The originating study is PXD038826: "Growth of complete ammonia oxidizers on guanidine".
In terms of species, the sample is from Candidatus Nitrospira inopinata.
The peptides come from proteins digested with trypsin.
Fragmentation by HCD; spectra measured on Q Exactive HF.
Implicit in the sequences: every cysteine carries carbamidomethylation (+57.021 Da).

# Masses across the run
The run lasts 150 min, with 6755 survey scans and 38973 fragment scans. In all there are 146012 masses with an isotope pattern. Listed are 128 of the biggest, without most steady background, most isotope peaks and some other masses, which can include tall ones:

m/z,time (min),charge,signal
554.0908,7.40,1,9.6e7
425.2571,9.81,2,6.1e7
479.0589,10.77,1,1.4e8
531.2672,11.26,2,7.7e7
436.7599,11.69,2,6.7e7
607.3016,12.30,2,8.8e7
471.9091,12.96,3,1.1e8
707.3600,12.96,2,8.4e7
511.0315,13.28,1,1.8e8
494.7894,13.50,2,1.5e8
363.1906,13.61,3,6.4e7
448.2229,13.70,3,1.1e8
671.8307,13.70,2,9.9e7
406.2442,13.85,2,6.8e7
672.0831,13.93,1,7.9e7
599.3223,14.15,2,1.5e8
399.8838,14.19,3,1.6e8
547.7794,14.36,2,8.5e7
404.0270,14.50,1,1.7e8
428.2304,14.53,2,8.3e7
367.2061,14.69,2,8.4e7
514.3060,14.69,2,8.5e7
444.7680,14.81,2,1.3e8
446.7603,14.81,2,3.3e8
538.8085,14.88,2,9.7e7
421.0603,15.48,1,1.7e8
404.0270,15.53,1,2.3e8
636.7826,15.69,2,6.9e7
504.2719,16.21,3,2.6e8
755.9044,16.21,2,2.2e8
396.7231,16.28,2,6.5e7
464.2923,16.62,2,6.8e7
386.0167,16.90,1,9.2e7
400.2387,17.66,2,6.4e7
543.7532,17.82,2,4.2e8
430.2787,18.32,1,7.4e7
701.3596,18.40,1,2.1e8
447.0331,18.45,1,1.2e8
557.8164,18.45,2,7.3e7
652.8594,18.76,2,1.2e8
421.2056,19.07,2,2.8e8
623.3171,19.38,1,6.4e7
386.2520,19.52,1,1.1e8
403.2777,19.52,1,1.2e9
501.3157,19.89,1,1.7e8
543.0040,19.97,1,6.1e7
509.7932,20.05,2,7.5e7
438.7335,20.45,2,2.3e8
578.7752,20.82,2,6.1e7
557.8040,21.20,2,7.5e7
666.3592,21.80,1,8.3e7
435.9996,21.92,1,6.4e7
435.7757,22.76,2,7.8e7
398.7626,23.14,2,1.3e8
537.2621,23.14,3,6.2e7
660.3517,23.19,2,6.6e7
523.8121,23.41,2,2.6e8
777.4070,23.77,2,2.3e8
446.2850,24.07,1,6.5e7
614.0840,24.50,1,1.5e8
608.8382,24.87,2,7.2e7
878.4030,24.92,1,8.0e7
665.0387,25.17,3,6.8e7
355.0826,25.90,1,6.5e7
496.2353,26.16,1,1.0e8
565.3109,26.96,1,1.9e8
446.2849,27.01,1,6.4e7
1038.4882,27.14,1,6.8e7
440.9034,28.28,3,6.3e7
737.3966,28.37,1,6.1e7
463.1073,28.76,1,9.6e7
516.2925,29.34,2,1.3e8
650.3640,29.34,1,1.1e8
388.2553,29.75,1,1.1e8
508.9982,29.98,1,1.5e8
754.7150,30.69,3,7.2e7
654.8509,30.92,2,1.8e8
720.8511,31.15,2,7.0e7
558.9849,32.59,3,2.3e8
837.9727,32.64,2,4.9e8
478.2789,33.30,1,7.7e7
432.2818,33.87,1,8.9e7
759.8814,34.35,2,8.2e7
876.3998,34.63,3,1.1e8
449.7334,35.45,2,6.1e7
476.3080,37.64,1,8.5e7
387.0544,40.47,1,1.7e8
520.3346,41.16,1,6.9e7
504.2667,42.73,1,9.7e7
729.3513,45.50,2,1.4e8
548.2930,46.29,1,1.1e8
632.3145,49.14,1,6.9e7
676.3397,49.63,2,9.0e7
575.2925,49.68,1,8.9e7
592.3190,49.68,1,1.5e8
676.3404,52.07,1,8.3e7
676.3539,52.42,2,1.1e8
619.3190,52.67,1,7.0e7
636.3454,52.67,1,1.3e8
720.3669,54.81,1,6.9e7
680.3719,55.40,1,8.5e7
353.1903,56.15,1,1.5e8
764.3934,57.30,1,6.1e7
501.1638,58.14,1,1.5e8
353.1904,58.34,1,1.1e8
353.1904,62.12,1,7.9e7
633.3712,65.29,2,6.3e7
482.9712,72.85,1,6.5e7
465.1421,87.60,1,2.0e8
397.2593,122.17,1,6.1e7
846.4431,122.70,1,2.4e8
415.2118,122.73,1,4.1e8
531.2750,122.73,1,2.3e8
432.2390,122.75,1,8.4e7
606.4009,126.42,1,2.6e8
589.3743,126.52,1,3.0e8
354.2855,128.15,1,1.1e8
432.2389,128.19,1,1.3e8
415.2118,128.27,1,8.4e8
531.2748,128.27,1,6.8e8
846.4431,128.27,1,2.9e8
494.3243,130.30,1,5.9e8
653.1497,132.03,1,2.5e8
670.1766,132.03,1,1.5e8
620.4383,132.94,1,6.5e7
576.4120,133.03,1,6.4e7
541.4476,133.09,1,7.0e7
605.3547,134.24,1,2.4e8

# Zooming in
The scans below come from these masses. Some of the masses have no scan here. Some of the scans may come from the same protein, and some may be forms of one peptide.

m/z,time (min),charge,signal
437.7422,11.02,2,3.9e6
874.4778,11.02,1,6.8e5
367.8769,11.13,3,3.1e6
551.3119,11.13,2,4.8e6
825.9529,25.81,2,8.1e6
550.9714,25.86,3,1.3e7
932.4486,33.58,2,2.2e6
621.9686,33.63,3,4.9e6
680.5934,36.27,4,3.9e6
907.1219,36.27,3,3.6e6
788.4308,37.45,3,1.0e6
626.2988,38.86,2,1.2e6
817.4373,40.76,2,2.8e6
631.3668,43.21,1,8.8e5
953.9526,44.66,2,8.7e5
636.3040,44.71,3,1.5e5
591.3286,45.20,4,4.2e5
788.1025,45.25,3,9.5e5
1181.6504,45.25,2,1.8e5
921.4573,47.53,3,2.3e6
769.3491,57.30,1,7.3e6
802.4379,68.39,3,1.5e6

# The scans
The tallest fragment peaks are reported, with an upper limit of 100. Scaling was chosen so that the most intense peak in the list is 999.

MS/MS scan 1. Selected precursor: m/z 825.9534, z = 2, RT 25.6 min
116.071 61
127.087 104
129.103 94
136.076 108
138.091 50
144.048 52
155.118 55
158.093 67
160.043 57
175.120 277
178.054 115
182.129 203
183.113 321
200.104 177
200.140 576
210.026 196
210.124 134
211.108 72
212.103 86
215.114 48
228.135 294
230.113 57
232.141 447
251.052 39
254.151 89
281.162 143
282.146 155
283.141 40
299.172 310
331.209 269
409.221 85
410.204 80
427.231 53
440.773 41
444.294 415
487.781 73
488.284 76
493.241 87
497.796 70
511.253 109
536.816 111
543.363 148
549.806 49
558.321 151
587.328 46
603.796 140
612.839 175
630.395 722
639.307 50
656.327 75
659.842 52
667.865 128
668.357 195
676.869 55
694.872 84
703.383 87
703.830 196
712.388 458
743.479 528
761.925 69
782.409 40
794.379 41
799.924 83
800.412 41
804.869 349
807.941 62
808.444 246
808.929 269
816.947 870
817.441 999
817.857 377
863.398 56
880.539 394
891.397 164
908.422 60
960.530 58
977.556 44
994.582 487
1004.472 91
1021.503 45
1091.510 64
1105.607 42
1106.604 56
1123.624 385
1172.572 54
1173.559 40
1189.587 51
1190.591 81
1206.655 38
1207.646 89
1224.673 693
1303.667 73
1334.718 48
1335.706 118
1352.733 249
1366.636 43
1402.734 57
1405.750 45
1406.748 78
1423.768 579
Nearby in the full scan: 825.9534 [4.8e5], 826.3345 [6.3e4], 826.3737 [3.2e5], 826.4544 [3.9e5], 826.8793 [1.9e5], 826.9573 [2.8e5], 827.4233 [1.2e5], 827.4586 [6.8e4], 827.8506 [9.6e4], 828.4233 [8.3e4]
Potential peptides:
1. QVAQTENHLSVLVGR | 99%
Protein: Outer membrane protein OprM (oprM, A0A0S4KS28, Candidatus Nitrospira)
Fragment ions: 158.093 -> y1-NH3; 175.120 -> y1; 200.104 -> int(AQ); 200.140 -> a2; 210.124 -> b2-H2O; 211.108 -> b2-NH3; 212.103 -> int(QT-H2O); 215.114 -> y2-NH3; 228.135 -> b2; 230.113 -> int(QT); 232.141 -> y2; 281.162 -> b3-H2O; 282.146 -> b3-NH3; 299.172 -> b3; 331.209 -> y3; 409.221 -> b4-H2O; 410.204 -> b4-NH3; 427.231 -> b4; 440.773 -> y8^2+; 444.294 -> y4; 497.796 -> y9^2+; 511.253 -> b9^2+; 543.363 -> y5; 612.839 -> y11^2+; 630.395 -> y6; 639.307 -> b6-H2O; 667.865 -> y12-H2O^2+; 668.357 -> y12-NH3^2+; 676.869 -> y12^2+; 703.383 -> y13-H2O^2+; 712.388 -> y13^2+; 743.479 -> y7; 761.925 -> y14^2+; 816.947 -> p-H2O^2+; 817.441 -> p-NH3^2+; 880.539 -> y8; 891.397 -> b8-NH3; 908.422 -> b8; 977.556 -> y9-NH3; 994.582 -> y9; 1021.503 -> b9; 1091.510 -> b10-NH3; 1105.607 -> y10-H2O; 1106.604 -> y10-NH3; 1123.624 -> y10; 1190.591 -> b11-NH3; 1206.655 -> y11-H2O; 1207.646 -> y11-NH3; 1224.673 -> y11; 1303.667 -> b12-NH3; 1334.718 -> y12-H2O; 1335.706 -> y12-NH3; 1352.733 -> y12; 1402.734 -> b13-NH3; 1405.750 -> y13-H2O; 1406.748 -> y13-NH3; 1423.768 -> y13

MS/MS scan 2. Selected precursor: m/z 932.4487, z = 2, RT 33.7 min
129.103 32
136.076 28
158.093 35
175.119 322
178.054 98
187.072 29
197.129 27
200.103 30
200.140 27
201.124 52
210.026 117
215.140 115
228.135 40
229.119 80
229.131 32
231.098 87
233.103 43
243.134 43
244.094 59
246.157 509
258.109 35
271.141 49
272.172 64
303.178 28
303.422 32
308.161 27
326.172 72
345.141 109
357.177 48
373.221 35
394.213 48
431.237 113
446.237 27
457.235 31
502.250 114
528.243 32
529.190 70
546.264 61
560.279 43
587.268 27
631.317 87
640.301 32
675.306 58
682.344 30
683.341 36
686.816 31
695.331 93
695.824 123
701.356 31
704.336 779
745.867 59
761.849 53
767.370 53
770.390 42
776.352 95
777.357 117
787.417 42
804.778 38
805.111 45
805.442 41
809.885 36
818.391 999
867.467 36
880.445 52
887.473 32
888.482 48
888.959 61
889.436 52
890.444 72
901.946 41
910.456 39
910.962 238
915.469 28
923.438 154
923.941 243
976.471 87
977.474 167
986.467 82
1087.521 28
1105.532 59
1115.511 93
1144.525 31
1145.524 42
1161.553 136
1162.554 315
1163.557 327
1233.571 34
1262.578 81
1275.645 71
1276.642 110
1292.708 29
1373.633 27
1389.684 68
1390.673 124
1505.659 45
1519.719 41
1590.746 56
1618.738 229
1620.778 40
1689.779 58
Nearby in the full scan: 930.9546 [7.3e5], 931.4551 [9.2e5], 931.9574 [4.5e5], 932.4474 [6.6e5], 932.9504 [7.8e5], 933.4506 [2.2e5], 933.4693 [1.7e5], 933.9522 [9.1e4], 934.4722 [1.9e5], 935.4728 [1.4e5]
Potential peptides:
1. LDLDQFESERANAEAR | 99%
Protein: Outer membrane protein OprM (oprM, A0A0S4KS28, Candidatus Nitrospira)
Fragment ions: 158.093 -> y1-NH3; 175.119 -> y1; 201.124 -> a2; 229.119 -> b2; 229.131 -> y2-NH3; 244.094 -> int(DQ); 246.157 -> y2; 357.177 -> int(LDQ); 446.237 -> y4; 457.235 -> b4; 502.250 -> y9^2+; 560.279 -> y5; 631.317 -> y6; 640.301 -> y11^2+; 695.331 -> y12-H2O^2+; 695.824 -> y12-NH3^2+; 704.336 -> y12^2+; 761.849 -> y13^2+; 770.390 -> y7-NH3; 787.417 -> y7; 818.391 -> y14^2+; 923.438 -> p-H2O^2+; 923.941 -> p-NH3^2+; 986.467 -> y9-NH3; 1115.511 -> y10-NH3; 1233.571 -> b10; 1262.578 -> y11-NH3; 1505.659 -> y13-NH3; 1590.746 -> a14; 1618.738 -> b14; 1689.779 -> b15

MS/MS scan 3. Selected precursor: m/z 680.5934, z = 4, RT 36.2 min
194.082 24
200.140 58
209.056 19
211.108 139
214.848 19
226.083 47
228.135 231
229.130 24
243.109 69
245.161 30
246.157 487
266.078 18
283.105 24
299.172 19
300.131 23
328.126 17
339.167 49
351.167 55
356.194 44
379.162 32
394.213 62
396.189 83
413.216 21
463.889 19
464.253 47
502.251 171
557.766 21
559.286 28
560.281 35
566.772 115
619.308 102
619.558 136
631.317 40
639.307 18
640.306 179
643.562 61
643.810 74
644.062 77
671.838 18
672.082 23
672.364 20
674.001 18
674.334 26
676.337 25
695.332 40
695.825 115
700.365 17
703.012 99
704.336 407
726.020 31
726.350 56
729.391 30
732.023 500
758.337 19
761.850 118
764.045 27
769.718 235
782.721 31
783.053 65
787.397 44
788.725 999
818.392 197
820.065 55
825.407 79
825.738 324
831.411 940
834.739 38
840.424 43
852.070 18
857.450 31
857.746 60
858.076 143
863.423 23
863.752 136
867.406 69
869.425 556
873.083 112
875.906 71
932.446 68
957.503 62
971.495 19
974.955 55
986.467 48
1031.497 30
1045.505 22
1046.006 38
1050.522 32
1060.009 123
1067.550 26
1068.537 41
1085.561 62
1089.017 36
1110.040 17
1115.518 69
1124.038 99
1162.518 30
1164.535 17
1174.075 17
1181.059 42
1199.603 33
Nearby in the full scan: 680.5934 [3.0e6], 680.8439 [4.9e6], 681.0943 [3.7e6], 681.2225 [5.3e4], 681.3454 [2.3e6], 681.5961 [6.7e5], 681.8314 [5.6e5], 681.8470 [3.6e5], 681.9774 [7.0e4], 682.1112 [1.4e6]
Compared with scan 2, this peptide measures about 855.46 Da heavier. The peaks in common include that scan's y2, y5, y6, y9^2+, y11^2+, y12^2+, y13^2+ and y14^2+.
Potential peptides:
1. LNQGLSSRLDLDQFESERANAEAR | 99%
Protein: Outer membrane protein OprM (oprM, A0A0S4KS28, Candidatus Nitrospira)
Fragment ions: 200.140 -> a2; 211.108 -> b2-NH3; 228.135 -> b2; 229.130 -> y2-NH3; 243.109 -> int(NQ); 246.157 -> y2; 299.172 -> int(QGL); 300.131 -> int(NQG); 339.167 -> b3-NH3; 356.194 -> b3; 394.213 -> y7^2+; 396.189 -> b4-NH3; 413.216 -> b4; 502.251 -> y9^2+; 557.766 -> y10-H2O^2+; 560.281 -> y5; 566.772 -> y10^2+; 631.317 -> y6; 640.306 -> y11^2+; 672.364 -> a7; 674.001 -> y17^3+; 674.334 -> y17^3+ M+1; 676.337 -> p-NH3^4+; 695.332 -> y12-H2O^2+; 695.825 -> y12-NH3^2+; 700.365 -> b7; 703.012 -> y18^3+; 704.336 -> y12^2+; 732.023 -> y19^3+; 761.850 -> y13^2+; 769.718 -> y20^3+; 788.725 -> y21^3+; 818.392 -> y14^2+; 825.407 -> b22^3+; 831.411 -> y22^3+; 869.425 -> y23^3+; 875.906 -> y15^2+; 932.446 -> y16^2+; 986.467 -> y9-NH3; 1045.505 -> y18-NH3^2+; 1046.006 -> y18-NH3^2+ M+1; 1067.550 -> b10-NH3; 1089.017 -> y19-NH3^2+; 1115.518 -> y10-NH3; 1174.075 -> y21-NH3^2+

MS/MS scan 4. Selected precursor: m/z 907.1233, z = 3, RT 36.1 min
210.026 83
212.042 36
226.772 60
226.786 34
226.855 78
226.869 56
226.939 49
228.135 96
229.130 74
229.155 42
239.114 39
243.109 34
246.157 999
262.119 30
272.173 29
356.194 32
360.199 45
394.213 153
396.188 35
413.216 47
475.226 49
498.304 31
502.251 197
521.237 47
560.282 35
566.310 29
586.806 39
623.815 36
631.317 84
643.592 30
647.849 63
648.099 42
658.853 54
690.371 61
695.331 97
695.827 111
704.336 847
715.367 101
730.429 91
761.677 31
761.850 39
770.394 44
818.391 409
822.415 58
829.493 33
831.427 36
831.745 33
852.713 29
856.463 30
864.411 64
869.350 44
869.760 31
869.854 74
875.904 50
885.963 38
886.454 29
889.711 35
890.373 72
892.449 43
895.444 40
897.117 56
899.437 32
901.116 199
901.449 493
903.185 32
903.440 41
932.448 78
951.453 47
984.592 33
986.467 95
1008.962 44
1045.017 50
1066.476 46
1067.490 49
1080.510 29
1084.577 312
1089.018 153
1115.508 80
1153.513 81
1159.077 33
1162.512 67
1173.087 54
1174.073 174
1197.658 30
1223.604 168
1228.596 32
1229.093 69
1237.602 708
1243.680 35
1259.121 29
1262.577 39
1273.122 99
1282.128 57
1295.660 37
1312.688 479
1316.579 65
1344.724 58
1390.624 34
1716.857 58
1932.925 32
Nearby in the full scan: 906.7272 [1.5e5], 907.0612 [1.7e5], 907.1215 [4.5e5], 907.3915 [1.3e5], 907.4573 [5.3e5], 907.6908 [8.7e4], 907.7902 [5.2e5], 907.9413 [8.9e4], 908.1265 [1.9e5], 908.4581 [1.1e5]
The same neutral mass as scan 3, in a different charge state and at about the same time. Shared peaks include that scan's y6, y7^2+, y9^2+, y12^2+, y13^2+, y14^2+, y15^2+ and y16^2+.
Potential peptides:
1. LNQGLSSRLDLDQFESERANAEAR | 99%
Protein: Outer membrane protein OprM (oprM, A0A0S4KS28, Candidatus Nitrospira)
Fragment ions: 228.135 -> b2; 229.130 -> y2-NH3; 243.109 -> int(NQ); 246.157 -> y2; 356.194 -> b3; 394.213 -> y7^2+; 396.188 -> b4-NH3; 413.216 -> b4; 498.304 -> int(RLDL); 502.251 -> y9^2+; 560.282 -> y5; 631.317 -> y6; 647.849 -> b12-H2O^2+; 695.331 -> y12-H2O^2+; 695.827 -> y12-NH3^2+; 704.336 -> y12^2+; 761.850 -> y13^2+; 770.394 -> y7-NH3; 818.391 -> y14^2+; 856.463 -> b8; 875.904 -> y15^2+; 899.437 -> y8-NH3; 901.116 -> p-H2O^3+; 901.449 -> p-NH3^3+; 932.448 -> y16^2+; 986.467 -> y9-NH3; 1045.017 -> b18^2+; 1084.577 -> b10; 1089.018 -> y19-NH3^2+; 1115.508 -> y10-NH3; 1173.087 -> b21^2+; 1174.073 -> y21-NH3^2+; 1197.658 -> b11; 1228.596 -> b22-H2O^2+; 1229.093 -> b22-NH3^2+; 1237.602 -> b22^2+; 1262.577 -> y11-NH3; 1273.122 -> b23^2+; 1295.660 -> b12-NH3; 1312.688 -> b12; 1716.857 -> b15; 1932.925 -> b17

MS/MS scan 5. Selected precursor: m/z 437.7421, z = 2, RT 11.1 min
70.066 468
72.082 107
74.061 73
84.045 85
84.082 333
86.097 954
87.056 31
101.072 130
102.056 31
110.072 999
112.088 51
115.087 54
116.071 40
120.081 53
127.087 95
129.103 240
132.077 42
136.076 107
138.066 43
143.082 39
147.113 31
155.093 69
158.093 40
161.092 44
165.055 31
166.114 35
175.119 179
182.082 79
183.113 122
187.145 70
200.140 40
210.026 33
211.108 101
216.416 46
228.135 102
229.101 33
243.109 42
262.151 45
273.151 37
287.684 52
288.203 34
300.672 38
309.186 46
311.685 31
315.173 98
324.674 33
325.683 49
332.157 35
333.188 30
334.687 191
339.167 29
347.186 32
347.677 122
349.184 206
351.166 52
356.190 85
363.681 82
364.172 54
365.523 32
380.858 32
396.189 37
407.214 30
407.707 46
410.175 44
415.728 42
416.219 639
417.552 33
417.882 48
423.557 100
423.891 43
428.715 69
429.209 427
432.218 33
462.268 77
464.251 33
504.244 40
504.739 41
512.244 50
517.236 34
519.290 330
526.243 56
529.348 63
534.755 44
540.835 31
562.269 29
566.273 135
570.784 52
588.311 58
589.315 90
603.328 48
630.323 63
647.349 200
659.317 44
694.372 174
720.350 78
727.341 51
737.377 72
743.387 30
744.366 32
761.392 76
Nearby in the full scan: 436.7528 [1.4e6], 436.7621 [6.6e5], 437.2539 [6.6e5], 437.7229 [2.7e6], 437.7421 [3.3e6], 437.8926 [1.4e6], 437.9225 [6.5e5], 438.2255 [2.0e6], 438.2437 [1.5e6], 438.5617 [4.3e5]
Potential peptides:
1. LNQGLSSR | 99%
Protein: Outer membrane protein OprM (oprM, A0A0S4KS28, Candidatus Nitrospira)
Fragment ions: 84.045 -> imm(Q-NH3); 86.097 -> imm(L/I); 87.056 -> imm(N); 101.072 -> imm(Q); 112.088 -> imm(R-NH3); 158.093 -> y1-NH3; 175.119 -> y1; 200.140 -> a2; 211.108 -> b2-NH3; 228.135 -> b2; 262.151 -> y2; 315.173 -> y6-H2O^2+; 332.157 -> y3-NH3; 339.167 -> b3-NH3; 349.184 -> y3; 356.190 -> b3; 396.189 -> b4-NH3; 462.268 -> y4; 519.290 -> y5; 630.323 -> y6-NH3; 647.349 -> y6; 743.387 -> y7-H2O; 744.366 -> y7-NH3; 761.392 -> y7

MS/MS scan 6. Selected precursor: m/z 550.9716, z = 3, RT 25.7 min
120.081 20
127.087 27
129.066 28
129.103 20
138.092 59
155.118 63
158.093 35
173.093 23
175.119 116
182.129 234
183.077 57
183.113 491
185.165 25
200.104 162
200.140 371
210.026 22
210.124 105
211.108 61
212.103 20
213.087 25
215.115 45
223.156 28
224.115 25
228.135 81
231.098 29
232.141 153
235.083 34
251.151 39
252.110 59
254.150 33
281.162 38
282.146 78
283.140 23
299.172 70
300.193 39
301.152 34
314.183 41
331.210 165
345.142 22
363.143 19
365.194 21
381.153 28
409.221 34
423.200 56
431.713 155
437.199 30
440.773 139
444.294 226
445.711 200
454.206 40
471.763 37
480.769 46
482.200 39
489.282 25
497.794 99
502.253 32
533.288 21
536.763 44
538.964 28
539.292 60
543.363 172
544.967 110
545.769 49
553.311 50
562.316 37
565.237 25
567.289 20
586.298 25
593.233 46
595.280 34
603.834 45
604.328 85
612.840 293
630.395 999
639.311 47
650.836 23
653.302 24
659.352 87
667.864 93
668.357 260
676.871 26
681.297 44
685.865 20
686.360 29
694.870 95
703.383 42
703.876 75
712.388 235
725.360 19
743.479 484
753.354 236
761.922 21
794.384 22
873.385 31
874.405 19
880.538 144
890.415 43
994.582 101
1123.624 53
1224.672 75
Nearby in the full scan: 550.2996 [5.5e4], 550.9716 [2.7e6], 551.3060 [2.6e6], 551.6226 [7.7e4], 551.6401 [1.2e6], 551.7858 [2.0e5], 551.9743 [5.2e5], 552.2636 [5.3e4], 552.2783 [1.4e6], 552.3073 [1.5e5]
The same neutral mass as scan 1, at another charge and at about the same time. Shared peaks include scan 1's y9, y9^2+, y10, y11, y11^2+, y12^2+, y13^2+ and y14^2+.
Potential peptides:
1. QVAQTENHLSVLVGR | 99%
Protein: Outer membrane protein OprM (oprM, A0A0S4KS28, Candidatus Nitrospira)
Fragment ions: 158.093 -> y1-NH3; 175.119 -> y1; 200.104 -> int(AQ); 200.140 -> a2; 210.124 -> b2-H2O; 211.108 -> b2-NH3; 213.087 -> int(TE-H2O); 215.115 -> y2-NH3; 223.156 -> int(HL-CO); 224.115 -> int(NH-CO); 228.135 -> b2; 231.098 -> int(TE); 232.141 -> y2; 251.151 -> int(HL); 252.110 -> int(NH); 281.162 -> b3-H2O; 282.146 -> b3-NH3; 283.140 -> int(AQT-H2O); 299.172 -> b3; 300.193 -> int(LSV); 301.152 -> int(AQT); 314.183 -> y3-NH3; 331.210 -> y3; 345.142 -> int(TEN); 363.143 -> int(ENH-H2O); 365.194 -> int(NHL); 381.153 -> int(ENH); 409.221 -> b4-H2O; 440.773 -> y8^2+; 444.294 -> y4; 445.711 -> b8-H2O^2+; 482.200 -> int(TENH); 489.282 -> y9-NH3^2+; 497.794 -> y9^2+; 502.253 -> b9-H2O^2+; 543.363 -> y5; 544.967 -> p-H2O^3+; 545.769 -> b10-H2O^2+; 553.311 -> y10-H2O^2+; 562.316 -> y10^2+; 603.834 -> y11-H2O^2+; 604.328 -> y11-NH3^2+; 612.840 -> y11^2+; 630.395 -> y6; 639.311 -> b6-H2O; 667.864 -> y12-H2O^2+; 668.357 -> y12-NH3^2+; 676.871 -> y12^2+; 703.383 -> y13-H2O^2+; 703.876 -> y13-NH3^2+; 712.388 -> y13^2+; 743.479 -> y7; 753.354 -> b7-H2O; 761.922 -> y14^2+; 880.538 -> y8; 890.415 -> b8-H2O; 994.582 -> y9; 1123.624 -> y10; 1224.672 -> y11

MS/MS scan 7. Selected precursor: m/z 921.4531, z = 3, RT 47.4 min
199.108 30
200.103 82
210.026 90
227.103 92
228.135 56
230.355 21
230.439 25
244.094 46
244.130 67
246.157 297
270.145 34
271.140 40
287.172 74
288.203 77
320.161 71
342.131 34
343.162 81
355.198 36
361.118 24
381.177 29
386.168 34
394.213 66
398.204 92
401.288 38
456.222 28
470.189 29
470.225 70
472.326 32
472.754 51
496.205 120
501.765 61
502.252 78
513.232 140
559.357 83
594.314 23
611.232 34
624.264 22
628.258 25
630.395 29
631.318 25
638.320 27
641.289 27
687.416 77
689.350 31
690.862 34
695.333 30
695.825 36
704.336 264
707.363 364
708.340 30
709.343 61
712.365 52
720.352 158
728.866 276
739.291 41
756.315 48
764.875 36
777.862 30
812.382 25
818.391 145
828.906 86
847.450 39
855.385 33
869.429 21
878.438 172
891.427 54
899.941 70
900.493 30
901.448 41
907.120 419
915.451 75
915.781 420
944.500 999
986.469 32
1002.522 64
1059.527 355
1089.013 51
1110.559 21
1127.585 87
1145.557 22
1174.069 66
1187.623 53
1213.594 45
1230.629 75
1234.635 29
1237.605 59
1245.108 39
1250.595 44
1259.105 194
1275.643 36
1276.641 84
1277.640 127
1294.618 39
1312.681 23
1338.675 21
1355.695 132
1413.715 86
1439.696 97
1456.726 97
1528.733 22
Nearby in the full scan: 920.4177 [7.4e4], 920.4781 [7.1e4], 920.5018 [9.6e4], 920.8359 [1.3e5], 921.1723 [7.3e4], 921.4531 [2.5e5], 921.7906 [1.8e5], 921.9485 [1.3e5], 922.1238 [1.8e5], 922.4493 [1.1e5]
Potential peptides:
1. (carb)-LNQGLSSRLDLDQFESERANAEAR | 30%
Protein: Outer membrane protein OprM (oprM, A0A0S4KS28, Candidatus Nitrospira), if the peptide is right
Fragment ions: 246.157 -> y2; 271.140 -> b2; 386.168 -> int(ANAE); 394.213 -> y7^2+; 456.222 -> b4; 502.252 -> y9^2+; 631.318 -> y6; 695.333 -> y12-H2O^2+; 695.825 -> y12-NH3^2+; 704.336 -> y12^2+; 818.391 -> y14^2+; 869.429 -> y23^3+; 915.451 -> p-H2O^3+; 915.781 -> p-NH3^3+; 986.469 -> y9-NH3; 1089.013 -> y19-NH3^2+; 1110.559 -> b10-NH3; 1127.585 -> b10; 1145.557 -> y20-NH3^2+; 1174.069 -> y21-NH3^2+; 1237.605 -> y22-H2O^2+; 1250.595 -> b22-NH3^2+; 1259.105 -> b22^2+; 1294.618 -> b23^2+; 1338.675 -> b12-NH3; 1355.695 -> b12

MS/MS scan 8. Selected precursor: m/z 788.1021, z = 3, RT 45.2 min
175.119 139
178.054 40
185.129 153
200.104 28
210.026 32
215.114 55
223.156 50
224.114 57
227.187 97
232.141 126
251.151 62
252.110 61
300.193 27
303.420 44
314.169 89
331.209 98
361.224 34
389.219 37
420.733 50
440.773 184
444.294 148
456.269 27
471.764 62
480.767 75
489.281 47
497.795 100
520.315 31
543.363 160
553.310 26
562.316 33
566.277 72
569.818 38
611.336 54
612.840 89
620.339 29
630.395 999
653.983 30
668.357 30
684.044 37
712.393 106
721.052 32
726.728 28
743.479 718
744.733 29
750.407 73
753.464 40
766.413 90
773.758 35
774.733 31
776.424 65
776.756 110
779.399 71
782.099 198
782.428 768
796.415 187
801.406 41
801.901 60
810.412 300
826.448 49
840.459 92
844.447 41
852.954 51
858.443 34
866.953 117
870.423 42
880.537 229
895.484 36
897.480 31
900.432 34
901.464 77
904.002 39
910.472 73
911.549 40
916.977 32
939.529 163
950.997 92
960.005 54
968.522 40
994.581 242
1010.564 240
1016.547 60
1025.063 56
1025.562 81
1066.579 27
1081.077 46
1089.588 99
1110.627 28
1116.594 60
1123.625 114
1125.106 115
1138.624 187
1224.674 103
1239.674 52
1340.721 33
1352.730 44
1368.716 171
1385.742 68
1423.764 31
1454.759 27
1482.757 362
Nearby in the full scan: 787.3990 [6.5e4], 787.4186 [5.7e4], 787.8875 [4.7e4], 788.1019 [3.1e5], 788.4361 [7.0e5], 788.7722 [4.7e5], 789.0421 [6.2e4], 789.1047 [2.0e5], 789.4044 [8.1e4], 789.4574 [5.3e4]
Compared with scan 6, this peptide measures about 711.39 Da heavier. Recurring here: that scan's y8, y8^2+, y9, y9^2+, y10, y10^2+, y11 and y11^2+. Moved by the same mass: scan 6's b2 to 939.529 (b8 here), b3 to 1010.564 (b9 here).
Potential peptides:
1. IAELERQVAQTENHLSVLVGR | 99%
Protein: Outer membrane protein OprM (oprM, A0A0S4KS28, Candidatus Nitrospira)
Fragment ions: 175.119 -> y1; 185.129 -> b2; 200.104 -> int(AQ); 215.114 -> y2-NH3; 223.156 -> int(HL-CO); 224.114 -> int(NH-CO); 232.141 -> y2; 251.151 -> int(HL); 252.110 -> int(NH); 300.193 -> int(LSV); 314.169 -> b3; 331.209 -> y3; 420.733 -> b7^2+; 440.773 -> y8^2+; 444.294 -> y4; 489.281 -> y9-NH3^2+; 497.795 -> y9^2+; 543.363 -> y5; 553.310 -> y10-H2O^2+; 562.316 -> y10^2+; 569.818 -> b10^2+; 611.336 -> b11-H2O^2+; 612.840 -> y11^2+; 620.339 -> b11^2+; 630.395 -> y6; 668.357 -> y12-NH3^2+; 726.728 -> y19^3+; 743.479 -> y7; 750.407 -> y20^3+; 782.099 -> p-H2O^3+; 782.428 -> p-NH3^3+; 801.406 -> b14-H2O^2+; 801.901 -> b14-NH3^2+; 810.412 -> b14^2+; 840.459 -> b7; 858.443 -> b15-NH3^2+; 866.953 -> b15^2+; 880.537 -> y8; 895.484 -> y16-NH3^2+; 901.464 -> b16-H2O^2+; 904.002 -> y16^2+; 910.472 -> b16^2+; 939.529 -> b8; 950.997 -> b17-H2O^2+; 960.005 -> b17^2+; 968.522 -> y17^2+; 994.581 -> y9; 1010.564 -> b9; 1016.547 -> b18^2+; 1025.063 -> y18^2+; 1025.562 -> y18^2+ M+1; 1081.077 -> y19-NH3^2+; 1089.588 -> y19^2+; 1110.627 -> a10; 1116.594 -> y20-NH3^2+; 1123.625 -> y10; 1125.106 -> y20^2+; 1138.624 -> b10; 1224.674 -> y11; 1239.674 -> b11; 1340.721 -> a12; 1352.730 -> y12; 1368.716 -> b12; 1423.764 -> y13; 1454.759 -> a13; 1482.757 -> b13

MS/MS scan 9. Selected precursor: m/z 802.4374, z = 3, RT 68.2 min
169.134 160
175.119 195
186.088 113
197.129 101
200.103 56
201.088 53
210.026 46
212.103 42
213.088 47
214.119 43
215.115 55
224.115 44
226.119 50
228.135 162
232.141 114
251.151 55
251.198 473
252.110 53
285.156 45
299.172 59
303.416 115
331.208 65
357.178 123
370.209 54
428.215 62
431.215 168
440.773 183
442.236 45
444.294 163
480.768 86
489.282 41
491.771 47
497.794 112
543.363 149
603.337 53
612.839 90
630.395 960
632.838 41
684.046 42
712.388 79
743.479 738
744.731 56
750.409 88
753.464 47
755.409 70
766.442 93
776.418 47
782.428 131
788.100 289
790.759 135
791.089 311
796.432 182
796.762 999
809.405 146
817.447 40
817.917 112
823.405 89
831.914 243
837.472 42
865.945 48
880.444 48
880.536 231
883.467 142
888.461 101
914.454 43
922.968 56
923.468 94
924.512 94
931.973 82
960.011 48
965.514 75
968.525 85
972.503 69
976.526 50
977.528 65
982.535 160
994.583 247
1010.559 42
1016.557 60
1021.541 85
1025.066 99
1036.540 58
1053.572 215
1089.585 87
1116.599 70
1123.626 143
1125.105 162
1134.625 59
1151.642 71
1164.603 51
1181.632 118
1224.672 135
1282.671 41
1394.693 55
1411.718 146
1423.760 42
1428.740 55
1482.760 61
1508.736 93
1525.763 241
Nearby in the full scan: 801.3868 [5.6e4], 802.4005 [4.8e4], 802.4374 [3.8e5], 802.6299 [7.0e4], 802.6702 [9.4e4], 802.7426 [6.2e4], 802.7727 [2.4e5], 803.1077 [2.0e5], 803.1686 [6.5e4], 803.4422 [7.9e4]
Compared with scan 8, this peptide measures about 43.01 Da heavier. Shared peaks include that scan's y11, y11^2+, y13, y17^2+, y18^2+, y19^2+, y20^2+ and y20^3+. Moved by the same mass, divided by the ion's charge: scan 8's b2 to 228.135, b3 to 357.178, b7 to 883.467, b7^2+ to 442.236, b8 to 982.535.
Potential peptides:
1. (carb)-IAELERQVAQTENHLSVLVGR | 85%
Protein: Outer membrane protein OprM (oprM, A0A0S4KS28, Candidatus Nitrospira)
Fragment ions: 175.119 -> y1; 200.103 -> int(AQ); 201.088 -> int(AE); 215.115 -> y2-NH3; 224.115 -> int(NH-CO); 228.135 -> b2; 232.141 -> y2; 251.151 -> int(HL); 252.110 -> int(NH); 299.172 -> int(QVA); 331.208 -> y3; 357.178 -> b3; 440.773 -> y8^2+; 442.236 -> b7^2+; 444.294 -> y4; 489.282 -> y9-NH3^2+; 491.771 -> b8^2+; 497.794 -> y9^2+; 543.363 -> y5; 612.839 -> y11^2+; 630.395 -> y6; 632.838 -> b11-H2O^2+; 712.388 -> y13^2+; 743.479 -> y7; 750.409 -> y20^3+; 755.409 -> b6; 796.432 -> p-H2O^3+; 796.762 -> p-NH3^3+; 823.405 -> b14-NH3^2+; 831.914 -> b14^2+; 880.536 -> y8; 883.467 -> b7; 888.461 -> b15^2+; 922.968 -> b16-H2O^2+; 923.468 -> b16-NH3^2+; 931.973 -> b16^2+; 960.011 -> y17-NH3^2+; 965.514 -> b8-NH3; 968.525 -> y17^2+; 972.503 -> b17-H2O^2+; 982.535 -> b8; 994.583 -> y9; 1016.557 -> y18-NH3^2+; 1025.066 -> y18^2+; 1036.540 -> b9-NH3; 1053.572 -> b9; 1089.585 -> y19^2+; 1116.599 -> y20-NH3^2+; 1123.626 -> y10; 1125.105 -> y20^2+; 1164.603 -> b10-NH3; 1181.632 -> b10; 1224.672 -> y11; 1282.671 -> b11; 1394.693 -> b12-NH3; 1411.718 -> b12; 1423.760 -> y13; 1508.736 -> b13-NH3; 1525.763 -> b13

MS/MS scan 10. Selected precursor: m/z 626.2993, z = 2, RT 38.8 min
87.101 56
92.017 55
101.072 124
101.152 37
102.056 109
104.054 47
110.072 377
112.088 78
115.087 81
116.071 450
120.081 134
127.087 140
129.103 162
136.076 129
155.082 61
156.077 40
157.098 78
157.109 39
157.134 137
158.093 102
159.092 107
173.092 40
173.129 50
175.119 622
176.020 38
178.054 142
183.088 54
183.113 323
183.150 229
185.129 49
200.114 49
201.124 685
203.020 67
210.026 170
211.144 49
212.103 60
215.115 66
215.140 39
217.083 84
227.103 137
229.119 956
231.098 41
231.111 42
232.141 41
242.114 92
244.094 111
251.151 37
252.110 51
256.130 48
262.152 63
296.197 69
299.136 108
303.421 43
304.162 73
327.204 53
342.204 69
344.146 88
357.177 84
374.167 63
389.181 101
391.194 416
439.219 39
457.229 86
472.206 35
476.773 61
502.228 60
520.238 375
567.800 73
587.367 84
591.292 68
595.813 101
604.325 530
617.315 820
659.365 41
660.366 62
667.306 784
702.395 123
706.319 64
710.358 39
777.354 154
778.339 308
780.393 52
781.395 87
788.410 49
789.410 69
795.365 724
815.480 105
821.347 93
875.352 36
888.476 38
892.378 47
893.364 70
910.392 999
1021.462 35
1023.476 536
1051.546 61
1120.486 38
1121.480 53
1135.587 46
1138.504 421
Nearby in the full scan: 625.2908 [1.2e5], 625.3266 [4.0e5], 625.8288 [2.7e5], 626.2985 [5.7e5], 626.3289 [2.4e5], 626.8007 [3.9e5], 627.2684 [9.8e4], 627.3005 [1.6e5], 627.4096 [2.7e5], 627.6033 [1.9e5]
Against scan 2, this peptide measures about 612.30 Da lighter. Shared peaks include that scan's b2, b4 and y1.
Potential peptides:
1. LDLDQFESER | 99%
Protein: Outer membrane protein OprM (oprM, A0A0S4KS28, Candidatus Nitrospira)
Fragment ions: 101.072 -> imm(Q); 102.056 -> imm(E); 112.088 -> imm(R-NH3); 120.081 -> imm(F); 157.109 -> y1-H2O; 158.093 -> y1-NH3; 175.119 -> y1; 201.124 -> a2; 217.083 -> int(ES); 229.119 -> b2; 244.094 -> int(DQ); 304.162 -> y2; 342.204 -> b3; 344.146 -> int(DLD); 357.177 -> int(LDQ); 374.167 -> y3-NH3; 389.181 -> y6-H2O^2+; 391.194 -> y3; 439.219 -> b4-H2O; 457.229 -> b4; 472.206 -> int(DLDQ); 502.228 -> y4-H2O; 520.238 -> y4; 667.306 -> y5; 777.354 -> y6-H2O; 778.339 -> y6-NH3; 795.365 -> y6; 892.378 -> y7-H2O; 893.364 -> y7-NH3; 910.392 -> y7; 1023.476 -> y8; 1120.486 -> y9-H2O; 1121.480 -> y9-NH3; 1138.504 -> y9

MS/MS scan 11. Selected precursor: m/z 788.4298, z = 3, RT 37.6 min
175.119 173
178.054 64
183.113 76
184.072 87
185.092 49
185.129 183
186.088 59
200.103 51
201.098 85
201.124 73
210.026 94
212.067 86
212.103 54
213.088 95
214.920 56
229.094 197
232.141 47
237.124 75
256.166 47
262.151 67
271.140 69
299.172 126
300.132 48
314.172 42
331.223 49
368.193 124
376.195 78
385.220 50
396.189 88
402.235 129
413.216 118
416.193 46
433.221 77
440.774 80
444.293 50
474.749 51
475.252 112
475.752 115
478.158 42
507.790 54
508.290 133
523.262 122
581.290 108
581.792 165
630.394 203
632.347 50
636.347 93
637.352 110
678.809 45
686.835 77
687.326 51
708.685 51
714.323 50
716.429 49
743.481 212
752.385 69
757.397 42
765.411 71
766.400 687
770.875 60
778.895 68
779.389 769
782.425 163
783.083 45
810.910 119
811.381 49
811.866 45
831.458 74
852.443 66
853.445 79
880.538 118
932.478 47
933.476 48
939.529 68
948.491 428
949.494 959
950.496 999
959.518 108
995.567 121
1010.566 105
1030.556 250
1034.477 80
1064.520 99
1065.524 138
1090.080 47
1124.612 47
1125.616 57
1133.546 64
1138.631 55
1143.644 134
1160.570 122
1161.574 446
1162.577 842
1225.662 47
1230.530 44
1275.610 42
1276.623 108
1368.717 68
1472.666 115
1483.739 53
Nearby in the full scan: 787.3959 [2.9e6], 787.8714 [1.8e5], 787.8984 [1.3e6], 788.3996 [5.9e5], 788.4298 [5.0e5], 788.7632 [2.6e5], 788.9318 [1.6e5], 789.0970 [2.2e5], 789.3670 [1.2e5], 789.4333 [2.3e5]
Relative to scan 8, this peptide measures about 0.98 Da heavier. Recurring here: scan 8's b12, y1, y2, y4, y6, y7, y8 and y8^2+. Moved by the same mass, divided by the ion's charge: scan 8's b13 to 1483.739, b14^2+ to 810.910, y9 to 995.567, y10 to 1124.612, y11 to 1225.662.
Potential peptides:
1. IAELERQVAQTEN(deam)HLSVLVGR | 99%
Protein: Outer membrane protein OprM (oprM, A0A0S4KS28, Candidatus Nitrospira)
Fragment ions: 175.119 -> y1; 185.129 -> b2; 232.141 -> y2; 314.172 -> b3; 440.774 -> y8^2+; 444.293 -> y4; 630.394 -> y6; 743.481 -> y7; 782.425 -> p-H2O^3+; 810.910 -> b14^2+; 880.538 -> y8; 939.529 -> b8; 995.567 -> y9; 1010.566 -> b9; 1090.080 -> y19^2+; 1124.612 -> y10; 1125.616 -> y10 M+1; 1138.631 -> b10; 1225.662 -> y11; 1368.717 -> b12; 1483.739 -> b13

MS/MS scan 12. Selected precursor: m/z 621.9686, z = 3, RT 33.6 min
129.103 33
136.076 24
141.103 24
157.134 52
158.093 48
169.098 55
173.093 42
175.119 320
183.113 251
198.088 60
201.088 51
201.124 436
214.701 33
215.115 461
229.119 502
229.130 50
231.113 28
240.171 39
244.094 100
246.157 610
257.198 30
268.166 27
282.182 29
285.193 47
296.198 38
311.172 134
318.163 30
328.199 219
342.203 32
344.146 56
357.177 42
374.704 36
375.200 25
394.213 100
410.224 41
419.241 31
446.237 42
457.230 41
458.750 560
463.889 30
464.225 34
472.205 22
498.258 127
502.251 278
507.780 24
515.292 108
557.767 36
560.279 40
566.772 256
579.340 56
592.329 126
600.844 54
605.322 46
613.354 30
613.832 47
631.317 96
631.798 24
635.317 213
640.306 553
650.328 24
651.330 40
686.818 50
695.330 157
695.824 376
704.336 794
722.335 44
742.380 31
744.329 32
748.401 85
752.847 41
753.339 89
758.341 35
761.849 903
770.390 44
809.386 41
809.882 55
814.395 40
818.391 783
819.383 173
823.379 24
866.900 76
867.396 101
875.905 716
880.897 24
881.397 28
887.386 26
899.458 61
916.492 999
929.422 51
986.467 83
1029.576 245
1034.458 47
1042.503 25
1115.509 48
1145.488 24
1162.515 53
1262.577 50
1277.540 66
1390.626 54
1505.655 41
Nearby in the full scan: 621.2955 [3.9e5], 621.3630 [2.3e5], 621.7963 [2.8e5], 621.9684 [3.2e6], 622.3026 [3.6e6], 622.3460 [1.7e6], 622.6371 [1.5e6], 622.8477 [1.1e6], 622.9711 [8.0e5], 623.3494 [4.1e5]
The same neutral mass as scan 2, at another charge and at about the same time. Recurring here: scan 2's y4, y5, y6, y9^2+, y11^2+, y12^2+, y13^2+ and y14^2+.
Potential peptides:
1. LDLDQFESERANAEAR | 99%
Protein: Outer membrane protein OprM (oprM, A0A0S4KS28, Candidatus Nitrospira)
Fragment ions: 158.093 -> y1-NH3; 173.093 -> int(AE-CO); 175.119 -> y1; 201.088 -> int(AE); 201.124 -> a2; 229.119 -> b2; 229.130 -> y2-NH3; 244.094 -> int(DQ); 246.157 -> y2; 342.203 -> b3; 344.146 -> int(DLD); 357.177 -> int(LDQ); 375.200 -> y3; 394.213 -> y7^2+; 446.237 -> y4; 457.230 -> b4; 472.205 -> int(DLDQ); 502.251 -> y9^2+; 557.767 -> y10-H2O^2+; 560.279 -> y5; 566.772 -> y10^2+; 631.317 -> y6; 631.798 -> y11-NH3^2+; 640.306 -> y11^2+; 695.330 -> y12-H2O^2+; 695.824 -> y12-NH3^2+; 704.336 -> y12^2+; 752.847 -> y13-H2O^2+; 753.339 -> y13-NH3^2+; 761.849 -> y13^2+; 770.390 -> y7-NH3; 809.386 -> y14-H2O^2+; 809.882 -> y14-H2O^2+ M+1; 818.391 -> y14^2+; 866.900 -> y15-H2O^2+; 867.396 -> y15-NH3^2+; 875.905 -> y15^2+; 986.467 -> y9-NH3; 1115.509 -> y10-NH3; 1262.577 -> y11-NH3; 1390.626 -> y12-NH3; 1505.655 -> y13-NH3

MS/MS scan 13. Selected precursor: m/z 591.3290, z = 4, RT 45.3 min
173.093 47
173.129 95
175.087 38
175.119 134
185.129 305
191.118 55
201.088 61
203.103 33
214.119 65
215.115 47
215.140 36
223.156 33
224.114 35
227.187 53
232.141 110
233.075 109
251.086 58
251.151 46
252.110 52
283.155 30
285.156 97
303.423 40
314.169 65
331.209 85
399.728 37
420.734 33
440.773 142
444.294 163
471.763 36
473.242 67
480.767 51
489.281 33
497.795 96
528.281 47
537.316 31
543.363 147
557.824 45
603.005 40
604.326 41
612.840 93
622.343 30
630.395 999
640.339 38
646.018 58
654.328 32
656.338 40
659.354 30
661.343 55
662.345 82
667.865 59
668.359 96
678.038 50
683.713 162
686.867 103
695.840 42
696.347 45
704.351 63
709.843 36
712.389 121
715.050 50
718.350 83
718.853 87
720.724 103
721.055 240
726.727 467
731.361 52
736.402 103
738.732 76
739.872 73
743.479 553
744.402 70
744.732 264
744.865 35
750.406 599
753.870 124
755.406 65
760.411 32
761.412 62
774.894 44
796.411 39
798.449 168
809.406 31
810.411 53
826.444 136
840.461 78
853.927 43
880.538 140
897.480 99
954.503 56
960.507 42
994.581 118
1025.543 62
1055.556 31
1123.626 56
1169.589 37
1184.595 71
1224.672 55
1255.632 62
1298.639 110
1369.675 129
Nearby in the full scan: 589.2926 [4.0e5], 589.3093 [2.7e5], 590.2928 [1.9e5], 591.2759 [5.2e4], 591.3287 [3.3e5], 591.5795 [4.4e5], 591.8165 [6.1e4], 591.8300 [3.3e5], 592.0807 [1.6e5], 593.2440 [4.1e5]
The same neutral mass as scan 8, in a different charge state and at about the same time. Recurring here: that scan's y8^2+, y9, y9^2+, y10, y11, y11^2+, y19^3+ and y20^3+.
Potential peptides:
1. IAELERQVAQTENHLSVLVGR | 99%
Protein: Outer membrane protein OprM (oprM, A0A0S4KS28, Candidatus Nitrospira)
Fragment ions: 173.093 -> int(AE-CO); 175.119 -> y1; 185.129 -> b2; 201.088 -> int(AE); 215.115 -> y2-NH3; 223.156 -> int(HL-CO); 224.114 -> int(NH-CO); 232.141 -> y2; 251.151 -> int(HL); 252.110 -> int(NH); 314.169 -> b3; 331.209 -> y3; 420.734 -> b7^2+; 440.773 -> y8^2+; 444.294 -> y4; 489.281 -> y9-NH3^2+; 497.795 -> y9^2+; 528.281 -> int(ELER); 543.363 -> y5; 603.005 -> y16^3+; 604.326 -> y11-NH3^2+; 612.840 -> y11^2+; 630.395 -> y6; 640.339 -> b17^3+; 646.018 -> y17^3+; 667.865 -> y12-H2O^2+; 668.359 -> y12-NH3^2+; 678.038 -> b18^3+; 683.713 -> y18^3+; 726.727 -> y19^3+; 743.479 -> y7; 750.406 -> y20^3+; 810.411 -> b14^2+; 840.461 -> b7; 880.538 -> y8; 994.581 -> y9; 1123.626 -> y10; 1224.672 -> y11

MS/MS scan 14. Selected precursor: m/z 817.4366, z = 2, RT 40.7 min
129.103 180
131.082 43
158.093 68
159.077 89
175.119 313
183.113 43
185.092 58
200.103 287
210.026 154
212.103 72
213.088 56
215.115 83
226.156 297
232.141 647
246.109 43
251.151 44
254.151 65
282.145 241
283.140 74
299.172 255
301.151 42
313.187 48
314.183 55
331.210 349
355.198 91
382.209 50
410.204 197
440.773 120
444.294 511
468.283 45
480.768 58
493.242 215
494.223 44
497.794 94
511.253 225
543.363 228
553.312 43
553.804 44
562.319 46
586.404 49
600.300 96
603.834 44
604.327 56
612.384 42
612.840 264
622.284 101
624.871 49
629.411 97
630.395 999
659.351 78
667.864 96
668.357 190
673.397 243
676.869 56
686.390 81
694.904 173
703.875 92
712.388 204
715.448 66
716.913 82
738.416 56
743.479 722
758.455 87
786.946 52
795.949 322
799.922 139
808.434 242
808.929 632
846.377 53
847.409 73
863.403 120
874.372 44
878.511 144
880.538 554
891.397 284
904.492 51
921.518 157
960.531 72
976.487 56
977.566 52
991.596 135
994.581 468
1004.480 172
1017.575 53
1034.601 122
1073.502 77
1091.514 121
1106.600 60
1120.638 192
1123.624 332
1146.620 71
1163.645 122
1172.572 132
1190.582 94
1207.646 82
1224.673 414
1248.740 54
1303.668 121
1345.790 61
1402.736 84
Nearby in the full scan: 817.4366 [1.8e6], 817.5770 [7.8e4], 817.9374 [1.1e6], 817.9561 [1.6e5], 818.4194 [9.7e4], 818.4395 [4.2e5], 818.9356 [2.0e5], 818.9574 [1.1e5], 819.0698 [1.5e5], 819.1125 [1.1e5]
Compared with scan 1, this peptide measures about 17.03 Da lighter. Recurring here: that scan's y8^2+, y9, y9^2+, y10, y11, y11^2+, y12^2+ and y13^2+. Moved by the same mass: that scan's b3 to 282.145, b4 to 410.204, b8 to 891.397, b9 to 1004.480.
Potential peptides:
1. (pyro)-QVAQTENHLSVLVGR | 99%
Protein: Outer membrane protein OprM (oprM, A0A0S4KS28, Candidatus Nitrospira)
Fragment ions: 158.093 -> y1-NH3; 175.119 -> y1; 183.113 -> a2; 200.103 -> int(AQ); 215.115 -> y2-NH3; 232.141 -> y2; 251.151 -> int(HL); 254.151 -> a3; 282.145 -> b3; 283.140 -> int(AQT-H2O); 299.172 -> int(VAQ); 301.151 -> int(AQT); 314.183 -> y3-NH3; 331.210 -> y3; 382.209 -> a4; 410.204 -> b4; 440.773 -> y8^2+; 444.294 -> y4; 493.242 -> b5-H2O; 494.223 -> b5-NH3; 497.794 -> y9^2+; 511.253 -> b5; 543.363 -> y5; 553.312 -> y10-H2O^2+; 553.804 -> y10-NH3^2+; 562.319 -> y10^2+; 603.834 -> y11-H2O^2+; 604.327 -> y11-NH3^2+; 612.384 -> y6-H2O; 612.840 -> y11^2+; 622.284 -> b6-H2O; 630.395 -> y6; 667.864 -> y12-H2O^2+; 668.357 -> y12-NH3^2+; 676.869 -> y12^2+; 703.875 -> y13-NH3^2+; 712.388 -> y13^2+; 743.479 -> y7; 808.434 -> p-H2O^2+; 808.929 -> p-NH3^2+; 863.403 -> a8; 874.372 -> b8-NH3; 880.538 -> y8; 891.397 -> b8; 976.487 -> a9; 994.581 -> y9; 1004.480 -> b9; 1073.502 -> b10-H2O; 1091.514 -> b10; 1106.600 -> y10-NH3; 1123.624 -> y10; 1172.572 -> b11-H2O; 1190.582 -> b11; 1207.646 -> y11-NH3; 1224.673 -> y11; 1303.668 -> b12; 1402.736 -> b13

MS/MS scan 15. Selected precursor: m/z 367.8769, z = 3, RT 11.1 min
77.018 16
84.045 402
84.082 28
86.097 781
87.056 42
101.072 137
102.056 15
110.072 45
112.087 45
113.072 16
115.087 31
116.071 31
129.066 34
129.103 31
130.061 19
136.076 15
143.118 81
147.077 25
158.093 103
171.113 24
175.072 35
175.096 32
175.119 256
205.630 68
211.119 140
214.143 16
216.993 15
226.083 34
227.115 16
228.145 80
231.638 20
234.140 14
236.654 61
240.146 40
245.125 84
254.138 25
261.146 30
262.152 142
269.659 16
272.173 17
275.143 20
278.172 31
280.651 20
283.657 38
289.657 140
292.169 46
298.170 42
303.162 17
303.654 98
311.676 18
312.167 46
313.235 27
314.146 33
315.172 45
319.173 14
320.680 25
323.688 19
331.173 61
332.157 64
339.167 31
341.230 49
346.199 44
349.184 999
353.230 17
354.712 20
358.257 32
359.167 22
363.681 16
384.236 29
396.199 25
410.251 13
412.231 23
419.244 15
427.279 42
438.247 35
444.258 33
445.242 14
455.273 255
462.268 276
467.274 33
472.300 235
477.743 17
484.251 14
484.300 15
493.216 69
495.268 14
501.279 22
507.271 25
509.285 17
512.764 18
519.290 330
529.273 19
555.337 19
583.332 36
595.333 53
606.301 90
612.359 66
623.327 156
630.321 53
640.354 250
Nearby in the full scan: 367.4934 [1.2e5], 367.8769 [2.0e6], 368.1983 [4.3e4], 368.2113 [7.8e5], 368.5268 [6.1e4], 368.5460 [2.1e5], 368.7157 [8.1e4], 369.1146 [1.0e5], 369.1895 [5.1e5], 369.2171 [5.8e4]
Against scan 5, this peptide measures about 227.14 Da heavier. Shared peaks include scan 5's y1, y2, y3, y4 and y5. Shifted by that mass: scan 5's b2 to 455.273 (b4 here), b3 to 583.332 (b5 here).
Potential peptides:
1. ARLNQGLSSR | 99%
Protein: Outer membrane protein OprM (oprM, A0A0S4KS28, Candidatus Nitrospira)
Fragment ions: 84.045 -> imm(Q-NH3); 86.097 -> imm(L/I); 87.056 -> imm(N); 101.072 -> imm(Q); 112.087 -> imm(R-NH3); 143.118 -> int(GL-CO); 147.077 -> int(SS-CO); 158.093 -> y1-NH3; 171.113 -> int(GL); 175.072 -> int(SS); 175.096 -> y3^2+; 175.119 -> y1; 211.119 -> b2-NH3; 228.145 -> b2; 231.638 -> y4^2+; 245.125 -> y2-NH3; 262.152 -> y2; 283.657 -> b5-NH3^2+; 292.169 -> b5^2+; 311.676 -> b6-H2O^2+; 312.167 -> b6-NH3^2+; 313.235 -> a3; 315.172 -> y6-H2O^2+; 320.680 -> b6^2+; 331.173 -> y3-H2O; 332.157 -> y3-NH3; 341.230 -> b3; 349.184 -> y3; 384.236 -> int(RLN); 427.279 -> a4; 438.247 -> b4-NH3; 444.258 -> y4-H2O; 445.242 -> y4-NH3; 455.273 -> b4; 462.268 -> y4; 501.279 -> y5-H2O; 519.290 -> y5; 555.337 -> a5; 583.332 -> b5; 612.359 -> a6; 623.327 -> b6-NH3; 630.321 -> y6-NH3; 640.354 -> b6

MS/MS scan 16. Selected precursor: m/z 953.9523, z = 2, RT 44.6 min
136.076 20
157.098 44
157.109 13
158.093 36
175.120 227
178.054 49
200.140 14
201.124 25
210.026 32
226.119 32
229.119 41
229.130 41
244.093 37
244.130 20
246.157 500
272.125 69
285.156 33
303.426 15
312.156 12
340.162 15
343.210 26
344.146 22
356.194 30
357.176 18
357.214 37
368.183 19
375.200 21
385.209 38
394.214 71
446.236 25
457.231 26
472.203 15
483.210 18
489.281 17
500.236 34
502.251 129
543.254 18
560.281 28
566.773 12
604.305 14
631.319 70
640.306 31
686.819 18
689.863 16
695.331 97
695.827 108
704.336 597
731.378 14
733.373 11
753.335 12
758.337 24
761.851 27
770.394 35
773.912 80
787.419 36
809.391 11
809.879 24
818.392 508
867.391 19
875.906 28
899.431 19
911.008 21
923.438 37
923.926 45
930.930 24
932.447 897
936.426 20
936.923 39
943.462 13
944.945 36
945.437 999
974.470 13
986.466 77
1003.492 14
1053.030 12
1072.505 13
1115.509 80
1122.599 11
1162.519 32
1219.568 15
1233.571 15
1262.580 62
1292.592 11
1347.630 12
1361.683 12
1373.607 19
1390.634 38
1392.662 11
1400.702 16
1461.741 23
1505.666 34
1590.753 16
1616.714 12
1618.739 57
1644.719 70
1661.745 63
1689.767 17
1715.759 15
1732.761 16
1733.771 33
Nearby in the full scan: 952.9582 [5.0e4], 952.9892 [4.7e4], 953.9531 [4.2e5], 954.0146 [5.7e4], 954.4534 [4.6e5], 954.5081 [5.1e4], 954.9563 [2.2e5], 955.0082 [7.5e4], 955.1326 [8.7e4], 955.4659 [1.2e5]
Compared with scan 12, the neutral mass is about 43.01 Da heavier. The peaks in common include that scan's y6, y9^2+, y10^2+, y11^2+, y12^2+, y13^2+, y14^2+ and y15^2+. Moved by the same mass: scan 12's b2 to 272.125, b3 to 385.209, b4 to 500.236.
Potential peptides:
1. (carb)-LDLDQFESERANAEAR | 85%
Protein: Outer membrane protein OprM (oprM, A0A0S4KS28, Candidatus Nitrospira)
Fragment ions: 157.098 -> b1; 157.109 -> y1-H2O; 158.093 -> y1-NH3; 175.120 -> y1; 201.124 -> int(DL-CO); 229.119 -> int(DL); 229.130 -> y2-NH3; 244.093 -> int(DQ); 244.130 -> a2; 246.157 -> y2; 272.125 -> b2; 344.146 -> int(DLD); 357.176 -> int(LDQ); 357.214 -> a3; 375.200 -> y3; 385.209 -> b3; 446.236 -> y4; 472.203 -> int(DLDQ); 500.236 -> b4; 502.251 -> y9^2+; 543.254 -> y5-NH3; 560.281 -> y5; 566.773 -> y10^2+; 631.319 -> y6; 640.306 -> y11^2+; 695.331 -> y12-H2O^2+; 695.827 -> y12-NH3^2+; 704.336 -> y12^2+; 753.335 -> y13-NH3^2+; 758.337 -> b6-NH3; 761.851 -> y13^2+; 770.394 -> y7-NH3; 787.419 -> y7; 809.391 -> y14-H2O^2+; 809.879 -> y14-NH3^2+; 818.392 -> y14^2+; 867.391 -> y15-NH3^2+; 875.906 -> y15^2+; 899.431 -> y8-NH3; 944.945 -> p-H2O^2+; 945.437 -> p-NH3^2+; 986.466 -> y9-NH3; 1003.492 -> y9; 1115.509 -> y10-NH3; 1262.580 -> y11-NH3; 1347.630 -> b11; 1390.634 -> y12-NH3; 1505.666 -> y13-NH3; 1618.739 -> y14-NH3; 1644.719 -> b14-NH3; 1661.745 -> b14; 1715.759 -> b15-NH3; 1733.771 -> y15-NH3

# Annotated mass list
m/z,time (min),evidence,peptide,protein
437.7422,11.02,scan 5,LNQGLSSR,oprM
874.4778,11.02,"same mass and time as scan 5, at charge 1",LNQGLSSR,oprM
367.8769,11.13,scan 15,ARLNQGLSSR,oprM
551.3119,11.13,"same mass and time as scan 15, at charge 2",ARLNQGLSSR,oprM
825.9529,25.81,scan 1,QVAQTENHLSVLVGR,oprM
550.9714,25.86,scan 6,QVAQTENHLSVLVGR,oprM
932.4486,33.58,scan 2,LDLDQFESERANAEAR,oprM
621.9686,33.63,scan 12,LDLDQFESERANAEAR,oprM
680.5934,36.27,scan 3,LNQGLSSRLDLDQFESERANAEAR,oprM
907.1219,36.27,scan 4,LNQGLSSRLDLDQFESERANAEAR,oprM
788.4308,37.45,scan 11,IAELERQVAQTEN(deam)HLSVLVGR,oprM
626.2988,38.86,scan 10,LDLDQFESER,oprM
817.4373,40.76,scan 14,(pyro)-QVAQTENHLSVLVGR,oprM
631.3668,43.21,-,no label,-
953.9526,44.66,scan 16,(carb)-LDLDQFESERANAEAR,oprM
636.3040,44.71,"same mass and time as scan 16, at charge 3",(carb)-LDLDQFESERANAEAR,oprM
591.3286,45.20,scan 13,IAELERQVAQTENHLSVLVGR,oprM
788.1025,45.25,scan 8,IAELERQVAQTENHLSVLVGR,oprM
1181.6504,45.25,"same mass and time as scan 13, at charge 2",IAELERQVAQTENHLSVLVGR,oprM
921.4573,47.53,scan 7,(carb)-LNQGLSSRLDLDQFESERANAEAR (only a guess),"oprM, if the peptide is right"
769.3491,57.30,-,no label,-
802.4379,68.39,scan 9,(carb)-IAELERQVAQTENHLSVLVGR,oprM

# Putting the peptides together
- Scans 1, 2, 3, 4, 5, 6, 8, 9, 10, 11, 12, 13, 14, 15 and 16: 7 peptides of Outer membrane protein OprM (oprM, A0A0S4KS28, Candidatus Nitrospira). These scans cover residues 201-247 of its 472 residues. Scan 7 may belong here too.